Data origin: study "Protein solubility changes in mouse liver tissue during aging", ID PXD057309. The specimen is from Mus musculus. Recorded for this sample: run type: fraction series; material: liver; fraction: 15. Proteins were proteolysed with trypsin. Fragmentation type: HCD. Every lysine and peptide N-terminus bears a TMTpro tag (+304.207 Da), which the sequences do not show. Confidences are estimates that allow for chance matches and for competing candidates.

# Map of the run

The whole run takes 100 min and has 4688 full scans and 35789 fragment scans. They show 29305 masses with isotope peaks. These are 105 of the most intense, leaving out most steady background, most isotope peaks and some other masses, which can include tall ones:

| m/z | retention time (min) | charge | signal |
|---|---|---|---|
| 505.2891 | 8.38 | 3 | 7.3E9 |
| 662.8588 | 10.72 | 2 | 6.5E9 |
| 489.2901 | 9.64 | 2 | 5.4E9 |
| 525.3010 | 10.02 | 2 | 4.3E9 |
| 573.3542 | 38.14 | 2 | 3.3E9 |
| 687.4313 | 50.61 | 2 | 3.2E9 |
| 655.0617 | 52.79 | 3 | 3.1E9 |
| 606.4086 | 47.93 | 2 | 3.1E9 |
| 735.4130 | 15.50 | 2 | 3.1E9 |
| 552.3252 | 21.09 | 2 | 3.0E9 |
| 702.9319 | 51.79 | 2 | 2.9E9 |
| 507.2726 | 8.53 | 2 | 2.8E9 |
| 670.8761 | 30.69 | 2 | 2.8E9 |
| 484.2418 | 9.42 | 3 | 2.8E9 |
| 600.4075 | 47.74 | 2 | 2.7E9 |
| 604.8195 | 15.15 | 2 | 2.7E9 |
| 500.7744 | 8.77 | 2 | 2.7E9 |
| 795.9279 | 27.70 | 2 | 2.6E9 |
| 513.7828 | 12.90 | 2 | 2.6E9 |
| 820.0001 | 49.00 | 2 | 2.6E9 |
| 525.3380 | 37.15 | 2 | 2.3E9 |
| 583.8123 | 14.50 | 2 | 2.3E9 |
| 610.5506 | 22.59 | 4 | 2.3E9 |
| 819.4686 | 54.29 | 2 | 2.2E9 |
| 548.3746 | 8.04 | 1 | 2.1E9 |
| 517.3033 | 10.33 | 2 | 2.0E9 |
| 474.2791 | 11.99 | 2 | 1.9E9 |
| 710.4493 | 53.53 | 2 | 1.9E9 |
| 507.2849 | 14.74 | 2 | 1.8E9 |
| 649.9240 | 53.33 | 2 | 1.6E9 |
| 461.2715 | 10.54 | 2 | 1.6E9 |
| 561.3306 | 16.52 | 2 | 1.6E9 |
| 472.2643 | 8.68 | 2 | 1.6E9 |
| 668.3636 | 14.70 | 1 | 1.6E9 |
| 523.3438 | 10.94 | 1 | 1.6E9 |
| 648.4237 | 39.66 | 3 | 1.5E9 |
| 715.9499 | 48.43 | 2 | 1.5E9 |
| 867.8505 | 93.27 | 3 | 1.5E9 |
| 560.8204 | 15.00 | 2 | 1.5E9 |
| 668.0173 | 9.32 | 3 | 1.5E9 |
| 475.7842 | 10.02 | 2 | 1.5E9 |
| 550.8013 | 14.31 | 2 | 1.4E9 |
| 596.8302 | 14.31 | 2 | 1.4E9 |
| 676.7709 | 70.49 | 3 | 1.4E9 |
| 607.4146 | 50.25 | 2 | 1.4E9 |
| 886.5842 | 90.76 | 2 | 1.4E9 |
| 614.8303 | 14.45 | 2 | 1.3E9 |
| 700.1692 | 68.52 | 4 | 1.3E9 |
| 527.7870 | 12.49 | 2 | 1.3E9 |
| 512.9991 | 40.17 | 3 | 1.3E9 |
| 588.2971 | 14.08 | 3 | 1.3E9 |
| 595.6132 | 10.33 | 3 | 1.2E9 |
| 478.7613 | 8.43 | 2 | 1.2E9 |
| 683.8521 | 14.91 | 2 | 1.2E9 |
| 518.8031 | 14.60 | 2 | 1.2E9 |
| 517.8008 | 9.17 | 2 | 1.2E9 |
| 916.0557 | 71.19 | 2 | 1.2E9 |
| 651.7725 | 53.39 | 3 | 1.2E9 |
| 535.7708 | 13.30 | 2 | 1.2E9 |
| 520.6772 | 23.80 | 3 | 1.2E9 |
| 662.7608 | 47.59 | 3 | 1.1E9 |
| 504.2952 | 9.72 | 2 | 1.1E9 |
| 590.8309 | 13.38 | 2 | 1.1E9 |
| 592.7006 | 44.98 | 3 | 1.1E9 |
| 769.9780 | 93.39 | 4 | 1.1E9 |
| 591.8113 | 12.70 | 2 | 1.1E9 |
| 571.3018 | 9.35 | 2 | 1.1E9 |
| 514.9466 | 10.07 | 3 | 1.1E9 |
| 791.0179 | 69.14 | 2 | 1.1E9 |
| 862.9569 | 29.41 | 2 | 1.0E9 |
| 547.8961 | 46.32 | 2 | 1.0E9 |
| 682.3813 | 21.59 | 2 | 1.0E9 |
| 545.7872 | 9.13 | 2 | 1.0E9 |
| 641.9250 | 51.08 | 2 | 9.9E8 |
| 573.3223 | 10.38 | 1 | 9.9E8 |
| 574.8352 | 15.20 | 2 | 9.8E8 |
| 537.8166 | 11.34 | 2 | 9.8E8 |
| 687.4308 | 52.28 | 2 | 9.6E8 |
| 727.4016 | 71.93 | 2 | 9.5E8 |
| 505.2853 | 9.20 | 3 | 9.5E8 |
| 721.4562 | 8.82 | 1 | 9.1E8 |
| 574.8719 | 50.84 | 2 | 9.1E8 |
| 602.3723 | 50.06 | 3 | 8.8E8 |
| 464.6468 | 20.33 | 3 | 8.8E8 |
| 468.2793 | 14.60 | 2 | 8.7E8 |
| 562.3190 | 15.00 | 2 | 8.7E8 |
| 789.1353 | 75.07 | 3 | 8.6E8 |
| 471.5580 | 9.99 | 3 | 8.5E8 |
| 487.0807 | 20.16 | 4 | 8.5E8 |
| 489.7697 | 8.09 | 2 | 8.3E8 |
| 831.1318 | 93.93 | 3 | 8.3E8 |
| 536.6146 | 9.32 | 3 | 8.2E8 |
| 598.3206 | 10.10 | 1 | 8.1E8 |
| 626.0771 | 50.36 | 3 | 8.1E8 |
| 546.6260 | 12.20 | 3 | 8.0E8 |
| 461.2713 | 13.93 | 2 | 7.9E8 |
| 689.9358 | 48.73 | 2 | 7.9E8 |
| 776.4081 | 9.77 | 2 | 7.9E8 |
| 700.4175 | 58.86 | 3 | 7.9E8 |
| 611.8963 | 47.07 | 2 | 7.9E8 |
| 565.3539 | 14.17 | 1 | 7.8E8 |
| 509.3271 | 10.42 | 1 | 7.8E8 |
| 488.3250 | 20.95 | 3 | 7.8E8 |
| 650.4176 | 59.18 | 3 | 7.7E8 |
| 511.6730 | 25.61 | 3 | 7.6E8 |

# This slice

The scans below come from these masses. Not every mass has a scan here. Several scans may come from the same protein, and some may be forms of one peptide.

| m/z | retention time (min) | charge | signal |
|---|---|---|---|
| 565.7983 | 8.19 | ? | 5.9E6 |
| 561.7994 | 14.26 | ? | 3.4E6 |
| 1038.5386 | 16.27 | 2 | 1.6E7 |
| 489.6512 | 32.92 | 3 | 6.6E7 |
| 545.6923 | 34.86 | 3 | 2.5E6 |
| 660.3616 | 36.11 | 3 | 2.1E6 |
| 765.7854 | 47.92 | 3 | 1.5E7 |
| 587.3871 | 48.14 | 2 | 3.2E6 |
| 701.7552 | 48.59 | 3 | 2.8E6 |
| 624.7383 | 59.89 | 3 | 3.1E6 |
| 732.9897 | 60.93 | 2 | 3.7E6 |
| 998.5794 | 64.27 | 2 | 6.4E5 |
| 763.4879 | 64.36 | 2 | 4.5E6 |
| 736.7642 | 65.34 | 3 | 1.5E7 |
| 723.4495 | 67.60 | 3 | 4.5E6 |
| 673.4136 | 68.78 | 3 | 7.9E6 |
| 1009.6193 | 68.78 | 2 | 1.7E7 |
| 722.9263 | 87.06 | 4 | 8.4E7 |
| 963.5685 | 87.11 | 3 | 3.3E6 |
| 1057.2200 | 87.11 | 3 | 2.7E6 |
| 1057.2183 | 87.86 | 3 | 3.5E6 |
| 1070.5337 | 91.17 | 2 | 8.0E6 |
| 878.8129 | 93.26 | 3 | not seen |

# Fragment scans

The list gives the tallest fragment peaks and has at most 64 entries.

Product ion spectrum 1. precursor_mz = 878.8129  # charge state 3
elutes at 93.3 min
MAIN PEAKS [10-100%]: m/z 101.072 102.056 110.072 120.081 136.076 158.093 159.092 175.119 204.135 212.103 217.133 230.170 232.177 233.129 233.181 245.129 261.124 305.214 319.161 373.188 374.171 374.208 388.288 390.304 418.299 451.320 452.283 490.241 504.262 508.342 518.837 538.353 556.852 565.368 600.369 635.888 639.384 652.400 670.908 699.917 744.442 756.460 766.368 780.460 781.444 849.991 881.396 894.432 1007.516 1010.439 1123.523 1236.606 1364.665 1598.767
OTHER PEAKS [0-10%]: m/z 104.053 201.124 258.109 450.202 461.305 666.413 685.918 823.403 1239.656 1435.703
Assigned peaks:
* 175.119 = y1 +R
* 766.368 = y6
* 881.396 = y7 +D
* 1010.439 = y8 +E
* 1123.523 = y9 +L
* 1236.606 = y10 +L
* 1364.665 = y11 +Q
* 1435.703 = y12 +A
* 1598.767 = y13 +Y
* 418.299 = b1 +I
* 518.837 = b4 2+ +KAD
* 600.369 = b5 2+ +Y
* 635.888 = b6 2+ +A
* 699.917 = b7 2+ +Q
* 756.460 = b8 2+ +L
* 158.093 = y1-NH3
* 490.241 = y4-NH3
* 390.304 = a1
* 101.072 = Q immonium
* 102.056 = E immonium
* 104.053 = M immonium
* 120.081 = F immonium
* 136.076 = Y immonium
* 305.214 = intact tag
Candidate: IKADYAQLLEDMQNAFR
Confidence in the match: 0.99

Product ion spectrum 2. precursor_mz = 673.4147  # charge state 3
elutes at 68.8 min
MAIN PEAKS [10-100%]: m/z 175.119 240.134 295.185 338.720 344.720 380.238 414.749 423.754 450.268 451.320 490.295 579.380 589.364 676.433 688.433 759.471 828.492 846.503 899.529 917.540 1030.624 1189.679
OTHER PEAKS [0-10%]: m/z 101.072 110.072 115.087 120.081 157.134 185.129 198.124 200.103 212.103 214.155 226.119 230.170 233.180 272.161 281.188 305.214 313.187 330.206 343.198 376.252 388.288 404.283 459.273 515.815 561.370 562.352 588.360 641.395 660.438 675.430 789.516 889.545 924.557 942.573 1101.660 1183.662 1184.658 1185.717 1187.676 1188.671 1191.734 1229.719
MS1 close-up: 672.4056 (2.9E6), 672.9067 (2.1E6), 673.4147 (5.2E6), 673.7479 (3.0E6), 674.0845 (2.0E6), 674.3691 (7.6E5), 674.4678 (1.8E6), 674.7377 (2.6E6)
Assigned peaks:
* 451.320 = y1 +K
* 579.380 = y2 +Q
* 676.433 = y3 +P
* 338.720 = y3 2+
* 789.516 = y4 +I
* 376.252 = b1 +A
* 490.295 = b2 +N
* 589.364 = b3 +V
* 688.433 = b4 +V
* 759.471 = b5 +A
* 846.503 = b6 +S
* 917.540 = b7 +A
* 1030.624 = b8 +L
* 1101.660 = b9 +A
* 1229.719 = b10 +Q
* 562.352 = y2-NH3
* 330.206 = y3-NH3 2+
* 828.492 = b6-H2O
* 899.529 = b7-H2O
* 561.370 = a3
* 660.438 = a4
* 889.545 = a7
* 157.134 = int(AL-CO)
* 185.129 = int(AL)
* 198.124 = int(PQ-CO)
* 200.103 = int(AQ)
* 226.119 = int(PQ)
* 272.161 = int(SAL)
* 313.187 = int(NVV)
* 343.198 = int(ASAL)
* 101.072 = Q immonium
* 305.214 = intact tag
Candidate: ANVVASALAQIPQK
Confidence in the match: 0.99

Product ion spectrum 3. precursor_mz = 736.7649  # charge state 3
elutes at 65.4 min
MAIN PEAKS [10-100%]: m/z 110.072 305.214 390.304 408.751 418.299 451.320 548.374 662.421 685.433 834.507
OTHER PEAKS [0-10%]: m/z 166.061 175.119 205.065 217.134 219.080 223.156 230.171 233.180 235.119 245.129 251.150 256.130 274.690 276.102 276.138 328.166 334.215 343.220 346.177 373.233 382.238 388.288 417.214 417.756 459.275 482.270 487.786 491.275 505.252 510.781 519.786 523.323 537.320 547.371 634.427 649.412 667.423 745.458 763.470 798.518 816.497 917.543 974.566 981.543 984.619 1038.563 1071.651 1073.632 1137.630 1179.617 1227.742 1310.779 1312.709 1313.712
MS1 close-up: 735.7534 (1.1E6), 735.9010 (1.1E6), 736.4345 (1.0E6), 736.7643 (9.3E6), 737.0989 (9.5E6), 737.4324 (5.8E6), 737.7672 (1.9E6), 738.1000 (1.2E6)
Assigned peaks:
* 451.320 = y1 +K
* 548.374 = y2 +P
* 274.690 = y2 2+
* 685.433 = y3 +H
* 343.220 = y3 2+
* 798.518 = y4 +I
* 984.619 = y6 +SV
* 1071.651 = y7 +S
* 1227.742 = y9 +GV
* 418.299 = b1 +L
* 662.421 = b3 +PF
* 763.470 = b4 +T
* 834.507 = b5 +A
* 981.543 = b6 +M[+15.9949]
* 1038.563 = b7 +G
* 1137.630 = b8 +V
* 667.423 = y3-H2O
* 1310.779 = y10-CH4SO
* 745.458 = b4-H2O
* 816.497 = b5-H2O
* 917.543 = b6-CH4SO
* 974.566 = b7-CH4SO
* 1073.632 = b8-CH4SO
* 390.304 = a1
* 634.427 = a3
* 205.065 = int(M[+15.9949]G)
* 217.134 = int(PF-CO)
* 219.080 = int(AM[+15.9949])
* 223.156 = int(IH-CO)
* 235.119 = int(HP)
* 245.129 = int(PF)
* 251.150 = int(IH)
* 276.102 = int(AM[+15.9949]G)
* 328.166 = int(PFT-H2O)
* 346.177 = int(PFT)
* 417.214 = int(PFTA)
* 110.072 = H immonium
* 305.214 = intact tag
Candidate: LPFTAM[+15.9949]GVSSVIHPK
Confidence in the match: 0.99

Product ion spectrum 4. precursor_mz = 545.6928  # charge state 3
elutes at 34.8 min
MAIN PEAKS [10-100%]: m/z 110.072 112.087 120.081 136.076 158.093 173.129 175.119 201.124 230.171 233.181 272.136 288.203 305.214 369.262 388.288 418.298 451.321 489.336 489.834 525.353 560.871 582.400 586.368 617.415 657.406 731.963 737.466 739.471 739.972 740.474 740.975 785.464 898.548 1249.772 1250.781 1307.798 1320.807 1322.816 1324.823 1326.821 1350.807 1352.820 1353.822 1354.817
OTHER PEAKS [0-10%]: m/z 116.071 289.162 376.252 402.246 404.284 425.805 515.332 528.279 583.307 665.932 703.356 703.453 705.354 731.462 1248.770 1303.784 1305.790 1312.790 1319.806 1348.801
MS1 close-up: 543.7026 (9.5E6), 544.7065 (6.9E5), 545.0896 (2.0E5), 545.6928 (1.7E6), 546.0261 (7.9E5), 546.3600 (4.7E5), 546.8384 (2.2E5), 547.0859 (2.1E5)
Assigned peaks:
* 175.119 = y1 +R
* 289.162 = y2 +N
* 402.246 = y3 +I
* 515.332 = y4 +L
* 586.368 = y5 +A
* 657.406 = y6 +A
* 785.464 = y7 +Q
* 898.548 = y8 +L
* 369.262 = b1 2+ +K
* 425.805 = b2 2+ +L
* 489.834 = b3 2+ +Q
* 525.353 = b4 2+ +A
* 560.871 = b5 2+ +A
* 617.415 = b6 2+ +L
* 158.093 = y1-NH3
* 272.136 = y2-NH3
* 112.087 = R-NH3 immonium
* 305.214 = intact tag
Candidate: KLQAALINR
Confidence in the match: 0.99

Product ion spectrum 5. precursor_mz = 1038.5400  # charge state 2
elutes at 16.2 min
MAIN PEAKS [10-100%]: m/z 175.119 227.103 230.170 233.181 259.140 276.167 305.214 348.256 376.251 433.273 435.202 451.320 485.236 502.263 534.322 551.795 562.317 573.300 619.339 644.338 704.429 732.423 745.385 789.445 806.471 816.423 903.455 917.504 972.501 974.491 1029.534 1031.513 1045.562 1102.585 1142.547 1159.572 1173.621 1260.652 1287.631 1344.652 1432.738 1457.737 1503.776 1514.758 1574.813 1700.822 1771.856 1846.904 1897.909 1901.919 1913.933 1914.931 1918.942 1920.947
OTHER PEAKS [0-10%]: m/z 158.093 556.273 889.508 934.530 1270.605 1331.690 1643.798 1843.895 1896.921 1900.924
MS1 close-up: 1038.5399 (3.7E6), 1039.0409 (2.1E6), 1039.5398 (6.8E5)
Assigned peaks:
* 175.119 = y1 +R
* 276.167 = y2 +T
* 502.263 = y4 +PE
* 573.300 = y5 +A
* 644.338 = y6 +A
* 745.385 = y7 +T
* 816.423 = y8 +A
* 903.455 = y9 +S
* 974.491 = y10 +A
* 1031.513 = y11 +G
* 1159.572 = y12 +Q
* 1287.631 = y13 +Q
* 1344.652 = y14 +G
* 1457.737 = y15 +L
* 1514.758 = y16 +G
* 1643.798 = y17 +E
* 1700.822 = y18 +G
* 376.251 = b1 +A
* 433.273 = b2 +G
* 562.317 = b3 +E
* 619.339 = b4 +G
* 732.423 = b5 +L
* 789.445 = b6 +G
* 917.504 = b7 +Q
* 1045.562 = b8 +Q
* 1102.585 = b9 +G
* 1173.621 = b10 +A
* 1260.652 = b11 +S
* 1331.690 = b12 +A
* 1432.738 = b13 +T
* 1503.776 = b14 +A
* 1574.813 = b15 +A
* 158.093 = y1-NH3
* 259.140 = y2-NH3
* 485.236 = y4-NH3
* 556.273 = y5-NH3
* 1142.547 = y12-NH3
* 1270.605 = y13-NH3
* 348.256 = a1
* 534.322 = a3
* 704.429 = a5
* 889.508 = a7
* 1029.534 = precursor-H2O 2+
* 227.103 = int(PE)
* 305.214 = intact tag
Candidate: AGEGLGQQGASATAAPETR
Confidence in the match: 0.99

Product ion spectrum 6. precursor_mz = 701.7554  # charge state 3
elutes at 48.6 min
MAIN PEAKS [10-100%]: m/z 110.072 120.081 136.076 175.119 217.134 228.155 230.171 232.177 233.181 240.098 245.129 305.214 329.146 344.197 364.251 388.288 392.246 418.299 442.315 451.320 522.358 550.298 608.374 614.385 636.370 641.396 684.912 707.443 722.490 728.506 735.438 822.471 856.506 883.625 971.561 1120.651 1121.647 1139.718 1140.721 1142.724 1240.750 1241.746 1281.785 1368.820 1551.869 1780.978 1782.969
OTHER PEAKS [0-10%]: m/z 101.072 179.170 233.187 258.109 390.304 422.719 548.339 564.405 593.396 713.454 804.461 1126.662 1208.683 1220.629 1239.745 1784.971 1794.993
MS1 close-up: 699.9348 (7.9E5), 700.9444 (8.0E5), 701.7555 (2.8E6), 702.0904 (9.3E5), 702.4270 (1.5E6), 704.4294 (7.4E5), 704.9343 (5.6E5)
Assigned peaks:
* 451.320 = y1 +K
* 883.625 = y2 +K
* 442.315 = y2 2+
* 1281.785 = y5 +PWD
* 641.396 = y5 2+
* 1368.820 = y6 +S
* 684.912 = y6 2+
* 856.506 = y9 2+ +PFV
* 392.246 = b1 +S
* 636.370 = b3 +PF
* 735.438 = b4 +V
* 822.471 = b5 +S
* 1220.629 = b8 +PWD
* 804.461 = b5-H2O
* 364.251 = a1
* 608.374 = a3
* 707.443 = a4
* 344.197 = int(PFV)
* 120.081 = F immonium
* 305.214 = intact tag
Candidate: SPFVSPWDKK
Confidence in the match: 0.99

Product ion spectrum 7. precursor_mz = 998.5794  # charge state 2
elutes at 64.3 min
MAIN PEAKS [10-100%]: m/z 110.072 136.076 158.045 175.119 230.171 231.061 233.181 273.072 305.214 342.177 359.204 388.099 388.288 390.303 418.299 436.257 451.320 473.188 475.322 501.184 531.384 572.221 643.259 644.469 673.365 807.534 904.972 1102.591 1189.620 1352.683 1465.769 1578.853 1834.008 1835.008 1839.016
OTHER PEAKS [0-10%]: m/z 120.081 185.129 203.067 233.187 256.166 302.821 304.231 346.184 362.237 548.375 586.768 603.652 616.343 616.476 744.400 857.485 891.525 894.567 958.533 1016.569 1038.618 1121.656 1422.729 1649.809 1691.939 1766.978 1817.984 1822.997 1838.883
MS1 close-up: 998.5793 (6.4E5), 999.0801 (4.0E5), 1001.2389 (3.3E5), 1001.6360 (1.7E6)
Assigned peaks:
* 175.119 = y1 +R
* 359.204 = y3 +PS
* 616.343 = y6 +SGI
* 744.400 = y7 +Q
* 857.485 = y8 +L
* 958.533 = y9 +T
* 1102.591 = y11 +GS
* 1189.620 = y12 +S
* 1352.683 = y13 +Y
* 1465.769 = y14 +I
* 1578.853 = y15 +L
* 418.299 = b1 +L
* 531.384 = b2 +L
* 644.469 = b3 +I
* 807.534 = b4 +Y
* 894.567 = b5 +S
* 1038.618 = b7 +GS
* 342.177 = y3-NH3
* 1121.656 = b8-H2O
* 390.303 = a1
* 616.476 = a3
* 136.076 = Y immonium
* 305.214 = intact tag
Candidate: LLIYSGSTLQSGIPSR
Confidence in the match: 0.99

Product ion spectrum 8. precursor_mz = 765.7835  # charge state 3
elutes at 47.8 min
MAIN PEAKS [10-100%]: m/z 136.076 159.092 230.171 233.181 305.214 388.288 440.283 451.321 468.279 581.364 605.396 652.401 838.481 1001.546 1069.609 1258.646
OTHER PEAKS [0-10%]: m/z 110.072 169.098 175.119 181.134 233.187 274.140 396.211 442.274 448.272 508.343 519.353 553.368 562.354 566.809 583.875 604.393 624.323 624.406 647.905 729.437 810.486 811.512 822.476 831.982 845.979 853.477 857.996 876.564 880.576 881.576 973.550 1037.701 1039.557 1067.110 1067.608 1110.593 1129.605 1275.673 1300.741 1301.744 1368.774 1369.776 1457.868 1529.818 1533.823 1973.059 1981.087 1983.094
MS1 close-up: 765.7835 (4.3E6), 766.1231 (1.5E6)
Assigned peaks:
* 451.321 = y1 +K
* 508.343 = y2 +G
* 605.396 = y3 +P
* 1037.701 = y4 +K
* 519.353 = y4 2+
* 583.875 = y5 2+ +E
* 647.905 = y6 2+ +Q
* 1457.868 = y7 +Y
* 729.437 = y7 2+
* 822.476 = y8 2+ +W
* 857.996 = y9 2+ +A
* 468.279 = b1 +Y
* 581.364 = b2 +L
* 652.401 = b3 +A
* 838.481 = b4 +W
* 1001.546 = b5 +Y
* 1129.605 = b6 +Q
* 1258.646 = b7 +E
* 845.979 = b8 2+ +K
* 440.283 = a1
* 553.368 = a2
* 624.406 = a3
* 810.486 = a4
* 973.550 = a5
* 562.354 = int(EK)
* 853.477 = int(YQEK)
* 136.076 = Y immonium
* 159.092 = W immonium
* 305.214 = intact tag
Candidate: YLAWYQEKPGK
Confidence in the match: 0.99

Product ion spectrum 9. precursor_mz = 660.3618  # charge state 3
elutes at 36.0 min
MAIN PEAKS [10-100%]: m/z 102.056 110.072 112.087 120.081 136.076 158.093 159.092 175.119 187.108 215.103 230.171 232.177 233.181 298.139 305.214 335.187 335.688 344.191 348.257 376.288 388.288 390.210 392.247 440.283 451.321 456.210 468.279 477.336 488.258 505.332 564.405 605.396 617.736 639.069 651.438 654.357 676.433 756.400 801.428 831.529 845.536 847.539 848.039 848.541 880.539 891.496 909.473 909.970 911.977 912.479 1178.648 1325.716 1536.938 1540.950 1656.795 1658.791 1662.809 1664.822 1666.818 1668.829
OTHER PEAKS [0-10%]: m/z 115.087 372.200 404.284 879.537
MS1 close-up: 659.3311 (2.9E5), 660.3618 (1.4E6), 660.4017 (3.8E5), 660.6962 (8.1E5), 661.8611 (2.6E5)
Assigned peaks:
* 175.119 = y1 +R
* 390.210 = y3 +QS
* 1178.648 = y8
* 1325.716 = y9 +F
* 756.400 = y10 2+ +W
* 468.279 = b1 +Y
* 654.357 = b2 +W
* 801.428 = b3 +F
* 158.093 = y1-NH3
* 372.200 = y3-H2O
* 440.283 = a1
* 112.087 = R-NH3 immonium
* 120.081 = F immonium
* 136.076 = Y immonium
* 159.092 = W immonium
* 305.214 = intact tag
Candidate: YWFSKPGDQSR
Confidence in the match: 0.99

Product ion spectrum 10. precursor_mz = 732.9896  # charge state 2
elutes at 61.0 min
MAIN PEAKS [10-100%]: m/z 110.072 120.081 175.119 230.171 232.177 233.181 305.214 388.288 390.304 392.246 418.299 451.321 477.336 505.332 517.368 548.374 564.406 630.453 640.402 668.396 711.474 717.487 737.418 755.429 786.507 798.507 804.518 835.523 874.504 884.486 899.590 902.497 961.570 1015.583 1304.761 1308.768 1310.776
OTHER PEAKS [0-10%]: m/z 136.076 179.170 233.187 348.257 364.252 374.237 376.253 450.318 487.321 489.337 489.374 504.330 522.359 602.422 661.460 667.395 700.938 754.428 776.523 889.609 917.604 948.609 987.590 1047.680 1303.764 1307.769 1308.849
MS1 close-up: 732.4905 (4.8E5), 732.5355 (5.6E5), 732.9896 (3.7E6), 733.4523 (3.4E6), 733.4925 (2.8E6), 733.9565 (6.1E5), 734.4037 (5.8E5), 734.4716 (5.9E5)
Assigned peaks:
* 451.321 = y1 +K
* 548.374 = y2 +P
* 661.460 = y3 +L
* 835.523 = y5 +SS
* 948.609 = y6 +L
* 1047.680 = y7 +V
* 418.299 = b1 +L
* 517.368 = b2 +V
* 630.453 = b3 +L
* 717.487 = b4 +S
* 804.518 = b5 +S
* 917.604 = b6 +L
* 786.507 = b5-H2O
* 899.590 = b6-H2O
* 390.304 = a1
* 489.374 = a2
* 776.523 = a5
* 889.609 = a6
* 305.214 = intact tag
Candidate: LVLSSLPK
Confidence in the match: 0.99
Probable second peptide in the scan: SLYSFIK (2+, m/z 733.45): b2 505.332, y2 564.406, b3 668.396, y3 711.474, b4 755.429, y4 798.507, b5 902.497, y5 961.570, b6 1015.583

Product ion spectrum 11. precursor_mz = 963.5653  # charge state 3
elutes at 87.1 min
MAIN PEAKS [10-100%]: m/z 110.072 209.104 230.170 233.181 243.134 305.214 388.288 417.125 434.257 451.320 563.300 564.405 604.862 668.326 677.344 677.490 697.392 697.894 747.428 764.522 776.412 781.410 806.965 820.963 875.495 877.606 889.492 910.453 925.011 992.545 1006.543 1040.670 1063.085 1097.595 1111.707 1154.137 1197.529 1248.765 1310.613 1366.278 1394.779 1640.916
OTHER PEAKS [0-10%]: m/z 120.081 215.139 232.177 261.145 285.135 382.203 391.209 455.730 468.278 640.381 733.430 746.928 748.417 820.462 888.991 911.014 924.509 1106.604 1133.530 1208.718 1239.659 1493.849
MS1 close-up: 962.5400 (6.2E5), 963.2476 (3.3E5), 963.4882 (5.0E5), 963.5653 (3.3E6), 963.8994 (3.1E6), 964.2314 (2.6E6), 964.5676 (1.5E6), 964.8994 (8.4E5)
Assigned peaks:
* 451.320 = y1 +K
* 564.405 = y2 +L
* 677.490 = y3 +L
* 764.522 = y4 +S
* 877.606 = y5 +L
* 1040.670 = y6 +Y
* 1111.707 = y7 +A
* 1248.765 = y8 +H
* 434.257 = b1 +E
* 563.300 = b2 +E
* 677.344 = b3 +N
* 776.412 = b4 +V
* 1208.718 = b5 +K
* 604.862 = b5 2+
* 640.381 = b6 2+ +A
* 1394.779 = b7 +D
* 697.894 = b7 2+
* 1493.849 = b8 +V
* 747.428 = b8 2+
* 1640.916 = b9 +F
* 820.963 = b9 2+
* 889.492 = b10 2+ +H
* 925.011 = b11 2+ +A
* 1006.543 = b12 2+ +Y
* 1063.085 = b13 2+ +L
* 1106.604 = b14 2+ +S
* 1097.595 = b14-H2O 2+
* 1154.137 = b15-H2O 2+
* 748.417 = a4
* 209.104 = int(HA)
* 285.135 = int(FH)
* 110.072 = H immonium
* 120.081 = F immonium
* 305.214 = intact tag
Candidate: EENVKADVFHAYLSLLK
Confidence in the match: 0.99

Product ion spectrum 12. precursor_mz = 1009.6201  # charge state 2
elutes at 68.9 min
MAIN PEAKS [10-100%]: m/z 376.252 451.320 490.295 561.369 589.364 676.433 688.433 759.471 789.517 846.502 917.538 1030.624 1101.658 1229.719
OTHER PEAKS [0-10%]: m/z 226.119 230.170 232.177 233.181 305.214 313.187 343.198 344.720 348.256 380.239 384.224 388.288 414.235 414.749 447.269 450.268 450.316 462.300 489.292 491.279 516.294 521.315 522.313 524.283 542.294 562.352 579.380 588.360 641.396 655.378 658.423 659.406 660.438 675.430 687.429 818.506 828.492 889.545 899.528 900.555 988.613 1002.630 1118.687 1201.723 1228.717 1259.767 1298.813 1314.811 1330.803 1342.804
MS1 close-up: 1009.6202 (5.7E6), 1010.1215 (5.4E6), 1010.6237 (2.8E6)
The same neutral mass as scan 2, in a different charge state and at about the same time. Shared peaks include that scan's b7, b8, b9, b10, y1, y2, y3 and y4.
Assigned peaks:
* 451.320 = y1 +K
* 579.380 = y2 +Q
* 676.433 = y3 +P
* 789.517 = y4 +I
* 988.613 = y6 +AQ
* 1259.767 = y9 +SAL
* 1330.803 = y10 +A
* 376.252 = b1 +A
* 490.295 = b2 +N
* 589.364 = b3 +V
* 688.433 = b4 +V
* 759.471 = b5 +A
* 846.502 = b6 +S
* 917.538 = b7 +A
* 1030.624 = b8 +L
* 1101.658 = b9 +A
* 1229.719 = b10 +Q
* 1342.804 = b11 +I
* 562.352 = y2-NH3
* 658.423 = y3-H2O
* 659.406 = y3-NH3
* 900.555 = y5-NH3
* 828.492 = b6-H2O
* 899.528 = b7-H2O
* 348.256 = a1
* 462.300 = a2
* 561.369 = a3
* 660.438 = a4
* 818.506 = a6
* 889.545 = a7
* 1002.630 = a8
* 1201.723 = a10
* 1314.811 = a11
* 226.119 = int(PQ)
* 313.187 = int(NVV)
* 343.198 = int(ASAL)
* 384.224 = int(NVVA)
* 305.214 = intact tag
Candidate: ANVVASALAQIPQK
Confidence in the match: 0.99

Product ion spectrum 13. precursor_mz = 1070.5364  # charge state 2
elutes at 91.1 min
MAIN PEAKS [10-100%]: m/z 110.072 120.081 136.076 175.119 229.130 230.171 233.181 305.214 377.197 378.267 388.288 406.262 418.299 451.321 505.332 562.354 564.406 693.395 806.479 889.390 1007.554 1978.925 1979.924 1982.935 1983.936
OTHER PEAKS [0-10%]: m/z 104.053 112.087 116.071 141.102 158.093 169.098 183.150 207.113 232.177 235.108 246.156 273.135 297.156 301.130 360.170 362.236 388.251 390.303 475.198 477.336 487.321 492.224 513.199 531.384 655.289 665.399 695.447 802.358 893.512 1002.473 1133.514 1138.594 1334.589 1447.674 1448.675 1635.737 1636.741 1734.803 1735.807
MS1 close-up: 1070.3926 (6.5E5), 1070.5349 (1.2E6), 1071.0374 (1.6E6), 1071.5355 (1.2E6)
Assigned peaks:
* 175.119 = y1 +R
* 246.156 = y2 +A
* 377.197 = y3 +M
* 492.224 = y4 +D
* 655.289 = y5 +Y
* 802.358 = y6 +F
* 889.390 = y7 +S
* 1002.473 = y8 +I
* 1133.514 = y9 +M
* 1334.589 = y11 +SN
* 1447.674 = y12 +L
* 1635.737 = y14 +GM
* 1734.803 = y15 +V
* 406.262 = b1 +T
* 505.332 = b2 +V
* 562.354 = b3 +G
* 693.395 = b4 +M
* 806.479 = b5 +L
* 893.512 = b6 +S
* 1007.554 = b7 +N
* 1138.594 = b8 +M
* 158.093 = y1-NH3
* 229.130 = y2-NH3
* 360.170 = y3-NH3
* 475.198 = y4-NH3
* 487.321 = b2-H2O
* 378.267 = a1
* 477.336 = a2
* 665.399 = a4
* 207.113 = int(SF-CO)
* 235.108 = int(SF)
* 513.199 = int(SFYD)
* 104.053 = M immonium
* 112.087 = R-NH3 immonium
* 120.081 = F immonium
* 136.076 = Y immonium
* 305.214 = intact tag
* 1448.675 = y12 M+1
* 1636.741 = y14 M+1
* 1735.807 = y15 M+1
Candidate: TVGMLSNMISFYDMAR
Confidence in the match: 0.99

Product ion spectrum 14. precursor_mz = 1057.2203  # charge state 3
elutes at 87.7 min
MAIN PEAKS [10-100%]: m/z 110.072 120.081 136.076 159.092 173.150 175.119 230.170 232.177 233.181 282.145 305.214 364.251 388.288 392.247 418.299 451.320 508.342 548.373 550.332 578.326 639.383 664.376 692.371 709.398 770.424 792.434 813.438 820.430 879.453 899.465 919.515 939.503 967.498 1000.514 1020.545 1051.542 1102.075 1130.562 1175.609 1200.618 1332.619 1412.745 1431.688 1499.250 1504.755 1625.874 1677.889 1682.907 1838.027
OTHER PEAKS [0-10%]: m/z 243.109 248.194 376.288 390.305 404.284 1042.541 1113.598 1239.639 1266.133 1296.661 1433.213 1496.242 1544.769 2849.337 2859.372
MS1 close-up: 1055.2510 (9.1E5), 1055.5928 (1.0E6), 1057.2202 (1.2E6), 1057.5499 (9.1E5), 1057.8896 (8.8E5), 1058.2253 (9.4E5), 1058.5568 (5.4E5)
Assigned peaks:
* 451.320 = y1 +K
* 508.342 = y2 +G
* 639.383 = y3 +M
* 770.424 = y4 +M
* 899.465 = y5 +E
* 1000.514 = y6 +T
* 1113.598 = y7 +L
* 1412.745 = y10 +PTT
* 1625.874 = y12 +GR
* 813.438 = y12 2+
* 1838.027 = y14 +VL
* 919.515 = y14 2+
* 1020.545 = y16 2+ +SD
* 1102.075 = y17 2+ +Y
* 1175.609 = y18 2+ +F
* 1239.639 = y19 2+ +Q
* 1296.661 = y20 2+ +N
* 392.247 = b1 +S
* 578.326 = b2 +W
* 692.371 = b3 +N
* 820.430 = b4 +Q
* 967.498 = b5 +F
* 1130.562 = b6 +Y
* 1332.619 = b8 +SD
* 1431.688 = b9 +V
* 1544.769 = b10 +L
* 879.453 = b12 2+ +GR
* 1200.618 = b18 2+
* 1266.133 = b19 2+ +M
* 364.251 = a1
* 550.332 = a2
* 664.376 = a3
* 792.434 = a4
* 939.503 = a5
* 1051.542 = precursor-NH3 3+
* 243.109 = int(NQ)
* 120.081 = F immonium
* 136.076 = Y immonium
* 159.092 = W immonium
* 305.214 = intact tag
Candidate: SWNQFYSDVLGRPTTLTEMMGK
Confidence in the match: 0.99

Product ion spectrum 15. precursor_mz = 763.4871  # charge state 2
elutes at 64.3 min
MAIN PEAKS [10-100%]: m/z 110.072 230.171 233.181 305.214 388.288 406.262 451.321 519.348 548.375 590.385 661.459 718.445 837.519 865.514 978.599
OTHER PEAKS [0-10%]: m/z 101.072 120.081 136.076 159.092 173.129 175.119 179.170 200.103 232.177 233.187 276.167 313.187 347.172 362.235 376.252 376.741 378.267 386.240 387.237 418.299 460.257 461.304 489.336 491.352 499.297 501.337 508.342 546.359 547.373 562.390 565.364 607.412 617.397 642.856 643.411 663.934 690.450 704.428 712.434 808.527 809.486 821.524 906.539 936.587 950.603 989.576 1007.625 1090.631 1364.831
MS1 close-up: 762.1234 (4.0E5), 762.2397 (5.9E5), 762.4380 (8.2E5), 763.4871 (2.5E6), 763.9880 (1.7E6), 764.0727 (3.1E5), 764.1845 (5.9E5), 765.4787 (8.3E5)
Assigned peaks:
* 451.321 = y1 +K
* 548.375 = y2 +P
* 661.459 = y3 +L
* 808.527 = y4 +F
* 936.587 = y5 +Q
* 1007.625 = y6 +A
* 406.262 = b1 +T
* 519.348 = b2 +L
* 590.385 = b3 +A
* 718.445 = b4 +Q
* 865.514 = b5 +F
* 978.599 = b6 +L
* 501.337 = b2-H2O
* 378.267 = a1
* 491.352 = a2
* 562.390 = a3
* 690.450 = a4
* 837.519 = a5
* 950.603 = a6
* 200.103 = int(AQ)
* 313.187 = int(LAQ)
* 347.172 = int(AQF)
* 460.257 = int(LAQF)
* 101.072 = Q immonium
* 120.081 = F immonium
* 305.214 = intact tag
Candidate: TLAQFLPK
Confidence in the match: 0.99

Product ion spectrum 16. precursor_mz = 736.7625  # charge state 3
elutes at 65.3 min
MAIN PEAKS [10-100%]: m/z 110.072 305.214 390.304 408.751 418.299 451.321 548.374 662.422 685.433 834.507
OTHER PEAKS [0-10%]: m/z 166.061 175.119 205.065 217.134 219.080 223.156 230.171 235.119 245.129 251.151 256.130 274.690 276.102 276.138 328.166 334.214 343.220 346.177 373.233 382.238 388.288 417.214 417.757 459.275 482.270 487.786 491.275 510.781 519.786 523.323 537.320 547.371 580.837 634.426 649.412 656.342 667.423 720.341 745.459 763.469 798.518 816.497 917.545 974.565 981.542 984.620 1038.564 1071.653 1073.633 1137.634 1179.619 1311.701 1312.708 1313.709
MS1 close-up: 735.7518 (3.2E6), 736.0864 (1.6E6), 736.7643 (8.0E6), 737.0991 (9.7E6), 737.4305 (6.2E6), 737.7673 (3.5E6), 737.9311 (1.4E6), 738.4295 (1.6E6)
Same precursor as scan 3 and at about the same time. The peaks in common include that scan's y1, y2, y2 2+, y3, y3 2+, y4, y6 and y7.
Assigned peaks:
* 451.321 = y1 +K
* 548.374 = y2 +P
* 274.690 = y2 2+
* 685.433 = y3 +H
* 343.220 = y3 2+
* 798.518 = y4 +I
* 984.620 = y6 +SV
* 1071.653 = y7 +S
* 418.299 = b1 +L
* 662.422 = b3 +PF
* 763.469 = b4 +T
* 834.507 = b5 +A
* 981.542 = b6 +M[+15.9949]
* 1038.564 = b7 +G
* 1137.634 = b8 +V
* 1311.701 = b10 +SS
* 667.423 = y3-H2O
* 745.459 = b4-H2O
* 816.497 = b5-H2O
* 917.545 = b6-CH4SO
* 974.565 = b7-CH4SO
* 1073.633 = b8-CH4SO
* 390.304 = a1
* 634.426 = a3
* 205.065 = int(M[+15.9949]G)
* 217.134 = int(PF-CO)
* 219.080 = int(AM[+15.9949])
* 223.156 = int(IH-CO)
* 235.119 = int(HP)
* 245.129 = int(PF)
* 251.151 = int(IH)
* 276.102 = int(AM[+15.9949]G)
* 328.166 = int(PFT-H2O)
* 346.177 = int(PFT)
* 417.214 = int(PFTA)
* 110.072 = H immonium
* 305.214 = intact tag
Candidate: LPFTAM[+15.9949]GVSSVIHPK
Confidence in the match: 0.99

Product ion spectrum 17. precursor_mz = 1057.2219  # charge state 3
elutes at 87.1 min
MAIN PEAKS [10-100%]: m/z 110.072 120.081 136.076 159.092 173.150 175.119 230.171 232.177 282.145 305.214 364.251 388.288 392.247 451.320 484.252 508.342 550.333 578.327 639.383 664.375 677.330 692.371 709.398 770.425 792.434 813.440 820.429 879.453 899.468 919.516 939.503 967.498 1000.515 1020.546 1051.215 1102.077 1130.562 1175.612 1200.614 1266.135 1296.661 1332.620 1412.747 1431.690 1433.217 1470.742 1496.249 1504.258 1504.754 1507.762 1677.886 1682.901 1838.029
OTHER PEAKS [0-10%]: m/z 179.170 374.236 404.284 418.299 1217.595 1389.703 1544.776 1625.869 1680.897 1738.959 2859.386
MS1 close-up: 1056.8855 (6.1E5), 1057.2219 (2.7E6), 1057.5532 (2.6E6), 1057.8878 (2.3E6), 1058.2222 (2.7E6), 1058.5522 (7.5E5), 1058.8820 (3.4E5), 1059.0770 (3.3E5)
Same precursor as scan 14. The peaks in common include that scan's y12, y12 2+, y14, y14 2+, y16 2+, y17 2+, y18 2+ and y20 2+.
Assigned peaks:
* 451.320 = y1 +K
* 508.342 = y2 +G
* 639.383 = y3 +M
* 770.425 = y4 +M
* 899.468 = y5 +E
* 1000.515 = y6 +T
* 1412.747 = y10
* 1625.869 = y12 +GR
* 813.440 = y12 2+
* 1738.959 = y13 +L
* 1838.029 = y14 +V
* 919.516 = y14 2+
* 1020.546 = y16 2+ +SD
* 1102.077 = y17 2+ +Y
* 1175.612 = y18 2+ +F
* 1296.661 = y20 2+ +NQ
* 1389.703 = y21 2+ +W
* 392.247 = b1 +S
* 578.327 = b2 +W
* 692.371 = b3 +N
* 820.429 = b4 +Q
* 967.498 = b5 +F
* 1130.562 = b6 +Y
* 1217.595 = b7 +S
* 1332.620 = b8 +D
* 1431.690 = b9 +V
* 1544.776 = b10 +L
* 879.453 = b12 2+ +GR
* 1200.614 = b18 2+
* 1266.135 = b19 2+ +M
* 364.251 = a1
* 550.333 = a2
* 664.375 = a3
* 792.434 = a4
* 939.503 = a5
* 1051.215 = precursor-H2O 3+
* 120.081 = F immonium
* 136.076 = Y immonium
* 159.092 = W immonium
* 305.214 = intact tag
Candidate: SWNQFYSDVLGRPTTLTEMMGK
Confidence in the match: 0.99

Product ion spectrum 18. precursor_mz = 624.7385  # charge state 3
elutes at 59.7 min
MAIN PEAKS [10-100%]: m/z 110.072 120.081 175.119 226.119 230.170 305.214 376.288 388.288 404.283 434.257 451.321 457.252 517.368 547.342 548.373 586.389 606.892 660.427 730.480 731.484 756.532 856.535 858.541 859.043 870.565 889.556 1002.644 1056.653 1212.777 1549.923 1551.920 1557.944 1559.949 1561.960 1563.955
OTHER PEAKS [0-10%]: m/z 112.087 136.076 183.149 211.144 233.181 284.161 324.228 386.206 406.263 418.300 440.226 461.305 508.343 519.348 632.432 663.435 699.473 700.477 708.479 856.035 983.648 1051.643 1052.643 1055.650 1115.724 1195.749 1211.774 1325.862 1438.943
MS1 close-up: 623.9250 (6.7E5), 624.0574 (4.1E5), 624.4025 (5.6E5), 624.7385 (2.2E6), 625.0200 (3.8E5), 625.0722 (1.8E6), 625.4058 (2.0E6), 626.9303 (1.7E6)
Assigned peaks:
* 175.119 = y1 +R
* 457.252 = y4 +PQG
* 889.556 = y5 +K
* 1002.644 = y6 +I
* 1115.724 = y7 +L
* 1212.777 = y8 +P
* 606.892 = y8 2+
* 1325.862 = y9 +L
* 663.435 = y9 2+
* 1438.943 = y10 +L
* 434.257 = b1 +E
* 547.342 = b2 +L
* 660.427 = b3 +L
* 870.565 = b5 +PL
* 983.648 = b6 +I
* 708.479 = b7 2+ +K
* 440.226 = y4-NH3
* 1195.749 = y8-NH3
* 699.473 = b7-H2O 2+
* 406.263 = a1
* 519.348 = a2
* 632.432 = a3
* 183.149 = int(LP-CO)
* 211.144 = int(LP)
* 226.119 = int(PQ)
* 324.228 = int(LLP)
* 756.532 = int(PLIK)
* 112.087 = R-NH3 immonium
* 305.214 = intact tag
Candidate: ELLPLIKPQGR
Confidence in the match: 0.99

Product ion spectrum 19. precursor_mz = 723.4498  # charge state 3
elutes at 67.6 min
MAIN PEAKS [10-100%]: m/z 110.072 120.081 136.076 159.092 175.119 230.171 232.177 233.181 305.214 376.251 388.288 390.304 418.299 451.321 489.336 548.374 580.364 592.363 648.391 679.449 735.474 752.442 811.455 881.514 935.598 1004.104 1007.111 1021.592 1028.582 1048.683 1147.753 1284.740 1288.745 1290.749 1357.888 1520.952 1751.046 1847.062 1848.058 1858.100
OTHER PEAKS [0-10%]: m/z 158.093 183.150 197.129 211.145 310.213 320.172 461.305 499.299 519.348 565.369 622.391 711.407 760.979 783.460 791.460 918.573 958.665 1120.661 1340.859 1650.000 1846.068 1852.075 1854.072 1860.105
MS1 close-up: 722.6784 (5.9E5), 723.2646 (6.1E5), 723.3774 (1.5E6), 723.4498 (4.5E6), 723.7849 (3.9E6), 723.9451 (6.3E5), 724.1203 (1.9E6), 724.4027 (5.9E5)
Assigned peaks:
* 175.119 = y1 +R
* 935.598 = y5
* 1048.683 = y6 +I
* 1147.753 = y7 +V
* 1357.888 = y9 +PL
* 679.449 = y9 2+
* 1520.952 = y10 +Y
* 760.979 = y10 2+
* 1650.000 = y11 +E
* 1751.046 = y12 +T
* 418.299 = b1 +L
* 519.348 = b2 +T
* 648.391 = b3 +E
* 811.455 = b4 +Y
* 1021.592 = b6 +PL
* 1120.661 = b7 +V
* 158.093 = y1-NH3
* 918.573 = y5-NH3
* 565.369 = y7-H2O 2+
* 1340.859 = y9-NH3
* 390.304 = a1
* 783.460 = a4
* 183.150 = int(PL-CO)
* 211.145 = int(PL)
* 310.213 = int(PLV)
* 136.076 = Y immonium
* 305.214 = intact tag
Candidate: LTEYPLVINTLKR
Confidence in the match: 0.99

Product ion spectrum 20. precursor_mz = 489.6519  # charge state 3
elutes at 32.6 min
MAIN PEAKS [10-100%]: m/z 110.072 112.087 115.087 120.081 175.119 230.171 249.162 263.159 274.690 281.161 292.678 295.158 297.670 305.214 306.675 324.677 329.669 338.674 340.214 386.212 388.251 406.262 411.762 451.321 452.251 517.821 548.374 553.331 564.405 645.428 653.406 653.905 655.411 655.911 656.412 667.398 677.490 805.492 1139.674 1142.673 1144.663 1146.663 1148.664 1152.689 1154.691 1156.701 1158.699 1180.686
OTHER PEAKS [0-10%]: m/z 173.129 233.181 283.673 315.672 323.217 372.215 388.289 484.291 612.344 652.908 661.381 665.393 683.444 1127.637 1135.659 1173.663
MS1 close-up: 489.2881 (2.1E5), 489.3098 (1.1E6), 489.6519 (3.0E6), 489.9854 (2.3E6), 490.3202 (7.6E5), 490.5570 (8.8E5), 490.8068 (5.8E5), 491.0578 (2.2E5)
Assigned peaks:
* 451.321 = y1 +K
* 548.374 = y2 +P
* 274.690 = y2 2+
* 645.428 = y3 +P
* 323.217 = y3 2+
* 406.262 = b1 +T
* 553.331 = b2 +F
* 411.762 = b4 2+ +LR
* 805.492 = b4-NH3
* 112.087 = R-NH3 immonium
* 120.081 = F immonium
* 305.214 = intact tag
Candidate: TFLRPPK
Confidence in the match: 0.99

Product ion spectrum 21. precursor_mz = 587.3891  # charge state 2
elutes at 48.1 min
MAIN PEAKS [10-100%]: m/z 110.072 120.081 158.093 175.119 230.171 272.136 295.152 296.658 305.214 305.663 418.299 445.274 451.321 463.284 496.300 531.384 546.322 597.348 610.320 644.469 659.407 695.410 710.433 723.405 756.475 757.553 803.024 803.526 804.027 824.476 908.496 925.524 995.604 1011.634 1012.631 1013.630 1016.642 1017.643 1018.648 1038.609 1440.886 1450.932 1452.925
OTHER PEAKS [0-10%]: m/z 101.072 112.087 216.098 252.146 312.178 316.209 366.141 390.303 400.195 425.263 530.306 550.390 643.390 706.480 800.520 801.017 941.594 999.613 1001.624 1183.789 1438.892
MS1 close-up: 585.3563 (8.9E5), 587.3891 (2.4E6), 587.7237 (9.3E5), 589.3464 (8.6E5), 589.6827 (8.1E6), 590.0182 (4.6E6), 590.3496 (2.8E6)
Assigned peaks:
* 175.119 = y1 +R
* 530.306 = y4 +LQN
* 643.390 = y5 +L
* 756.475 = y6 +L
* 418.299 = b1 +L
* 531.384 = b2 +L
* 644.469 = b3 +L
* 757.553 = b4 +L
* 158.093 = y1-NH3
* 272.136 = y2-NH3
* 400.195 = y3-NH3
* 390.303 = a1
* 101.072 = Q immonium
* 112.087 = R-NH3 immonium
* 305.214 = intact tag
Candidate: LLLLQNR
Confidence in the match: 0.99
Probable second peptide in the scan: GTM[+15.9949]ILTNLTALHR (3+, m/z 587.67): y2 312.178, y3 425.263, b2 463.284, y4 496.300, y5 597.348, b3 610.320, y6 710.433, b4 723.405, y7 824.476, y8 925.524, y9 1038.609

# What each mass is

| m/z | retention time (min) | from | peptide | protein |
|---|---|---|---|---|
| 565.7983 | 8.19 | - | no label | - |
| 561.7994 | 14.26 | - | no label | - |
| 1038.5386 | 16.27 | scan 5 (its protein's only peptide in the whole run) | AGEGLGQQGASATAAPETR | Rab32 (rests on one peptide) |
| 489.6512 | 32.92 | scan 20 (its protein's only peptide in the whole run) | TFLRPPK | Dnajc8 (rests on one peptide) |
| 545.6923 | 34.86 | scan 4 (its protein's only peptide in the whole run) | KLQAALINR | Golgb1 (rests on one peptide) |
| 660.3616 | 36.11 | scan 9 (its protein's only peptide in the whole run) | YWFSKPGDQSR | Lmf2 (rests on one peptide) |
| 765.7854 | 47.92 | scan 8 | YLAWYQEKPGK | Igkv16-104 |
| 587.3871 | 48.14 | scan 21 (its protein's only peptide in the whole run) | LLLLQNR | Zmym5 (rests on one peptide) |
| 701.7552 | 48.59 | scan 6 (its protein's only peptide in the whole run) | SPFVSPWDKK | Dhx57 (rests on one peptide) |
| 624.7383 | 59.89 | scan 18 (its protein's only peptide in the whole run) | ELLPLIKPQGR | Cbr1 (rests on one peptide) |
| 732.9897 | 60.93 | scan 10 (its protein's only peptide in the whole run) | LVLSSLPK | Esrra (rests on one peptide) |
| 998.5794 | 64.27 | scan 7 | LLIYSGSTLQSGIPSR | Igkv16-104 |
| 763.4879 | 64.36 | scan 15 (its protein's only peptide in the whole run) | TLAQFLPK | Adgre5 (rests on one peptide) |
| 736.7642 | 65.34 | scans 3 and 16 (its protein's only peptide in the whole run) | LPFTAM[+15.9949]GVSSVIHPK | Cpox (rests on one peptide) |
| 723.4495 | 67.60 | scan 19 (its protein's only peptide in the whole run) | LTEYPLVINTLKR | Dpy19l1 (rests on one peptide) |
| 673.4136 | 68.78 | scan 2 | ANVVASALAQIPQK | Ugt2b1 |
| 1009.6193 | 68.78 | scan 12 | ANVVASALAQIPQK | Ugt2b1 |
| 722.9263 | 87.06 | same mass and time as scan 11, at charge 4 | EENVKADVFHAYLSLLK | Cand1 |
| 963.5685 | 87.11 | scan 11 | EENVKADVFHAYLSLLK | Cand1 |
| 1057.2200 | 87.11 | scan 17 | SWNQFYSDVLGRPTTLTEMMGK | Ugt2b1 |
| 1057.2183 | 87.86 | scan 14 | SWNQFYSDVLGRPTTLTEMMGK | Ugt2b1 |
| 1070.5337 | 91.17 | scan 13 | TVGMLSNMISFYDMAR | Atp6v1a |
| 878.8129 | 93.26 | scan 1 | IKADYAQLLEDMQNAFR | Atp6v1a |

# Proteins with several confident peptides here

- Scans 1 and 13: 2 peptides of V-type proton ATPase catalytic subunit A (Atp6v1a, P50516). These scans cover residues 537-552 and 597-613 of its 617 residues.
- Scans 2, 12, 14 and 17: 2 peptides of UDP-glucuronosyltransferase (Ugt2b1, Q8R084). These scans cover residues 232-253 and 322-335 of its 529 residues.
- Scans 7 and 8: 2 peptides of Immunoglobulin kappa variable 16-104 (Igkv16-104, A0A0B4J1I1). These scans cover residues 52-62 and 66-81 of its 116 residues.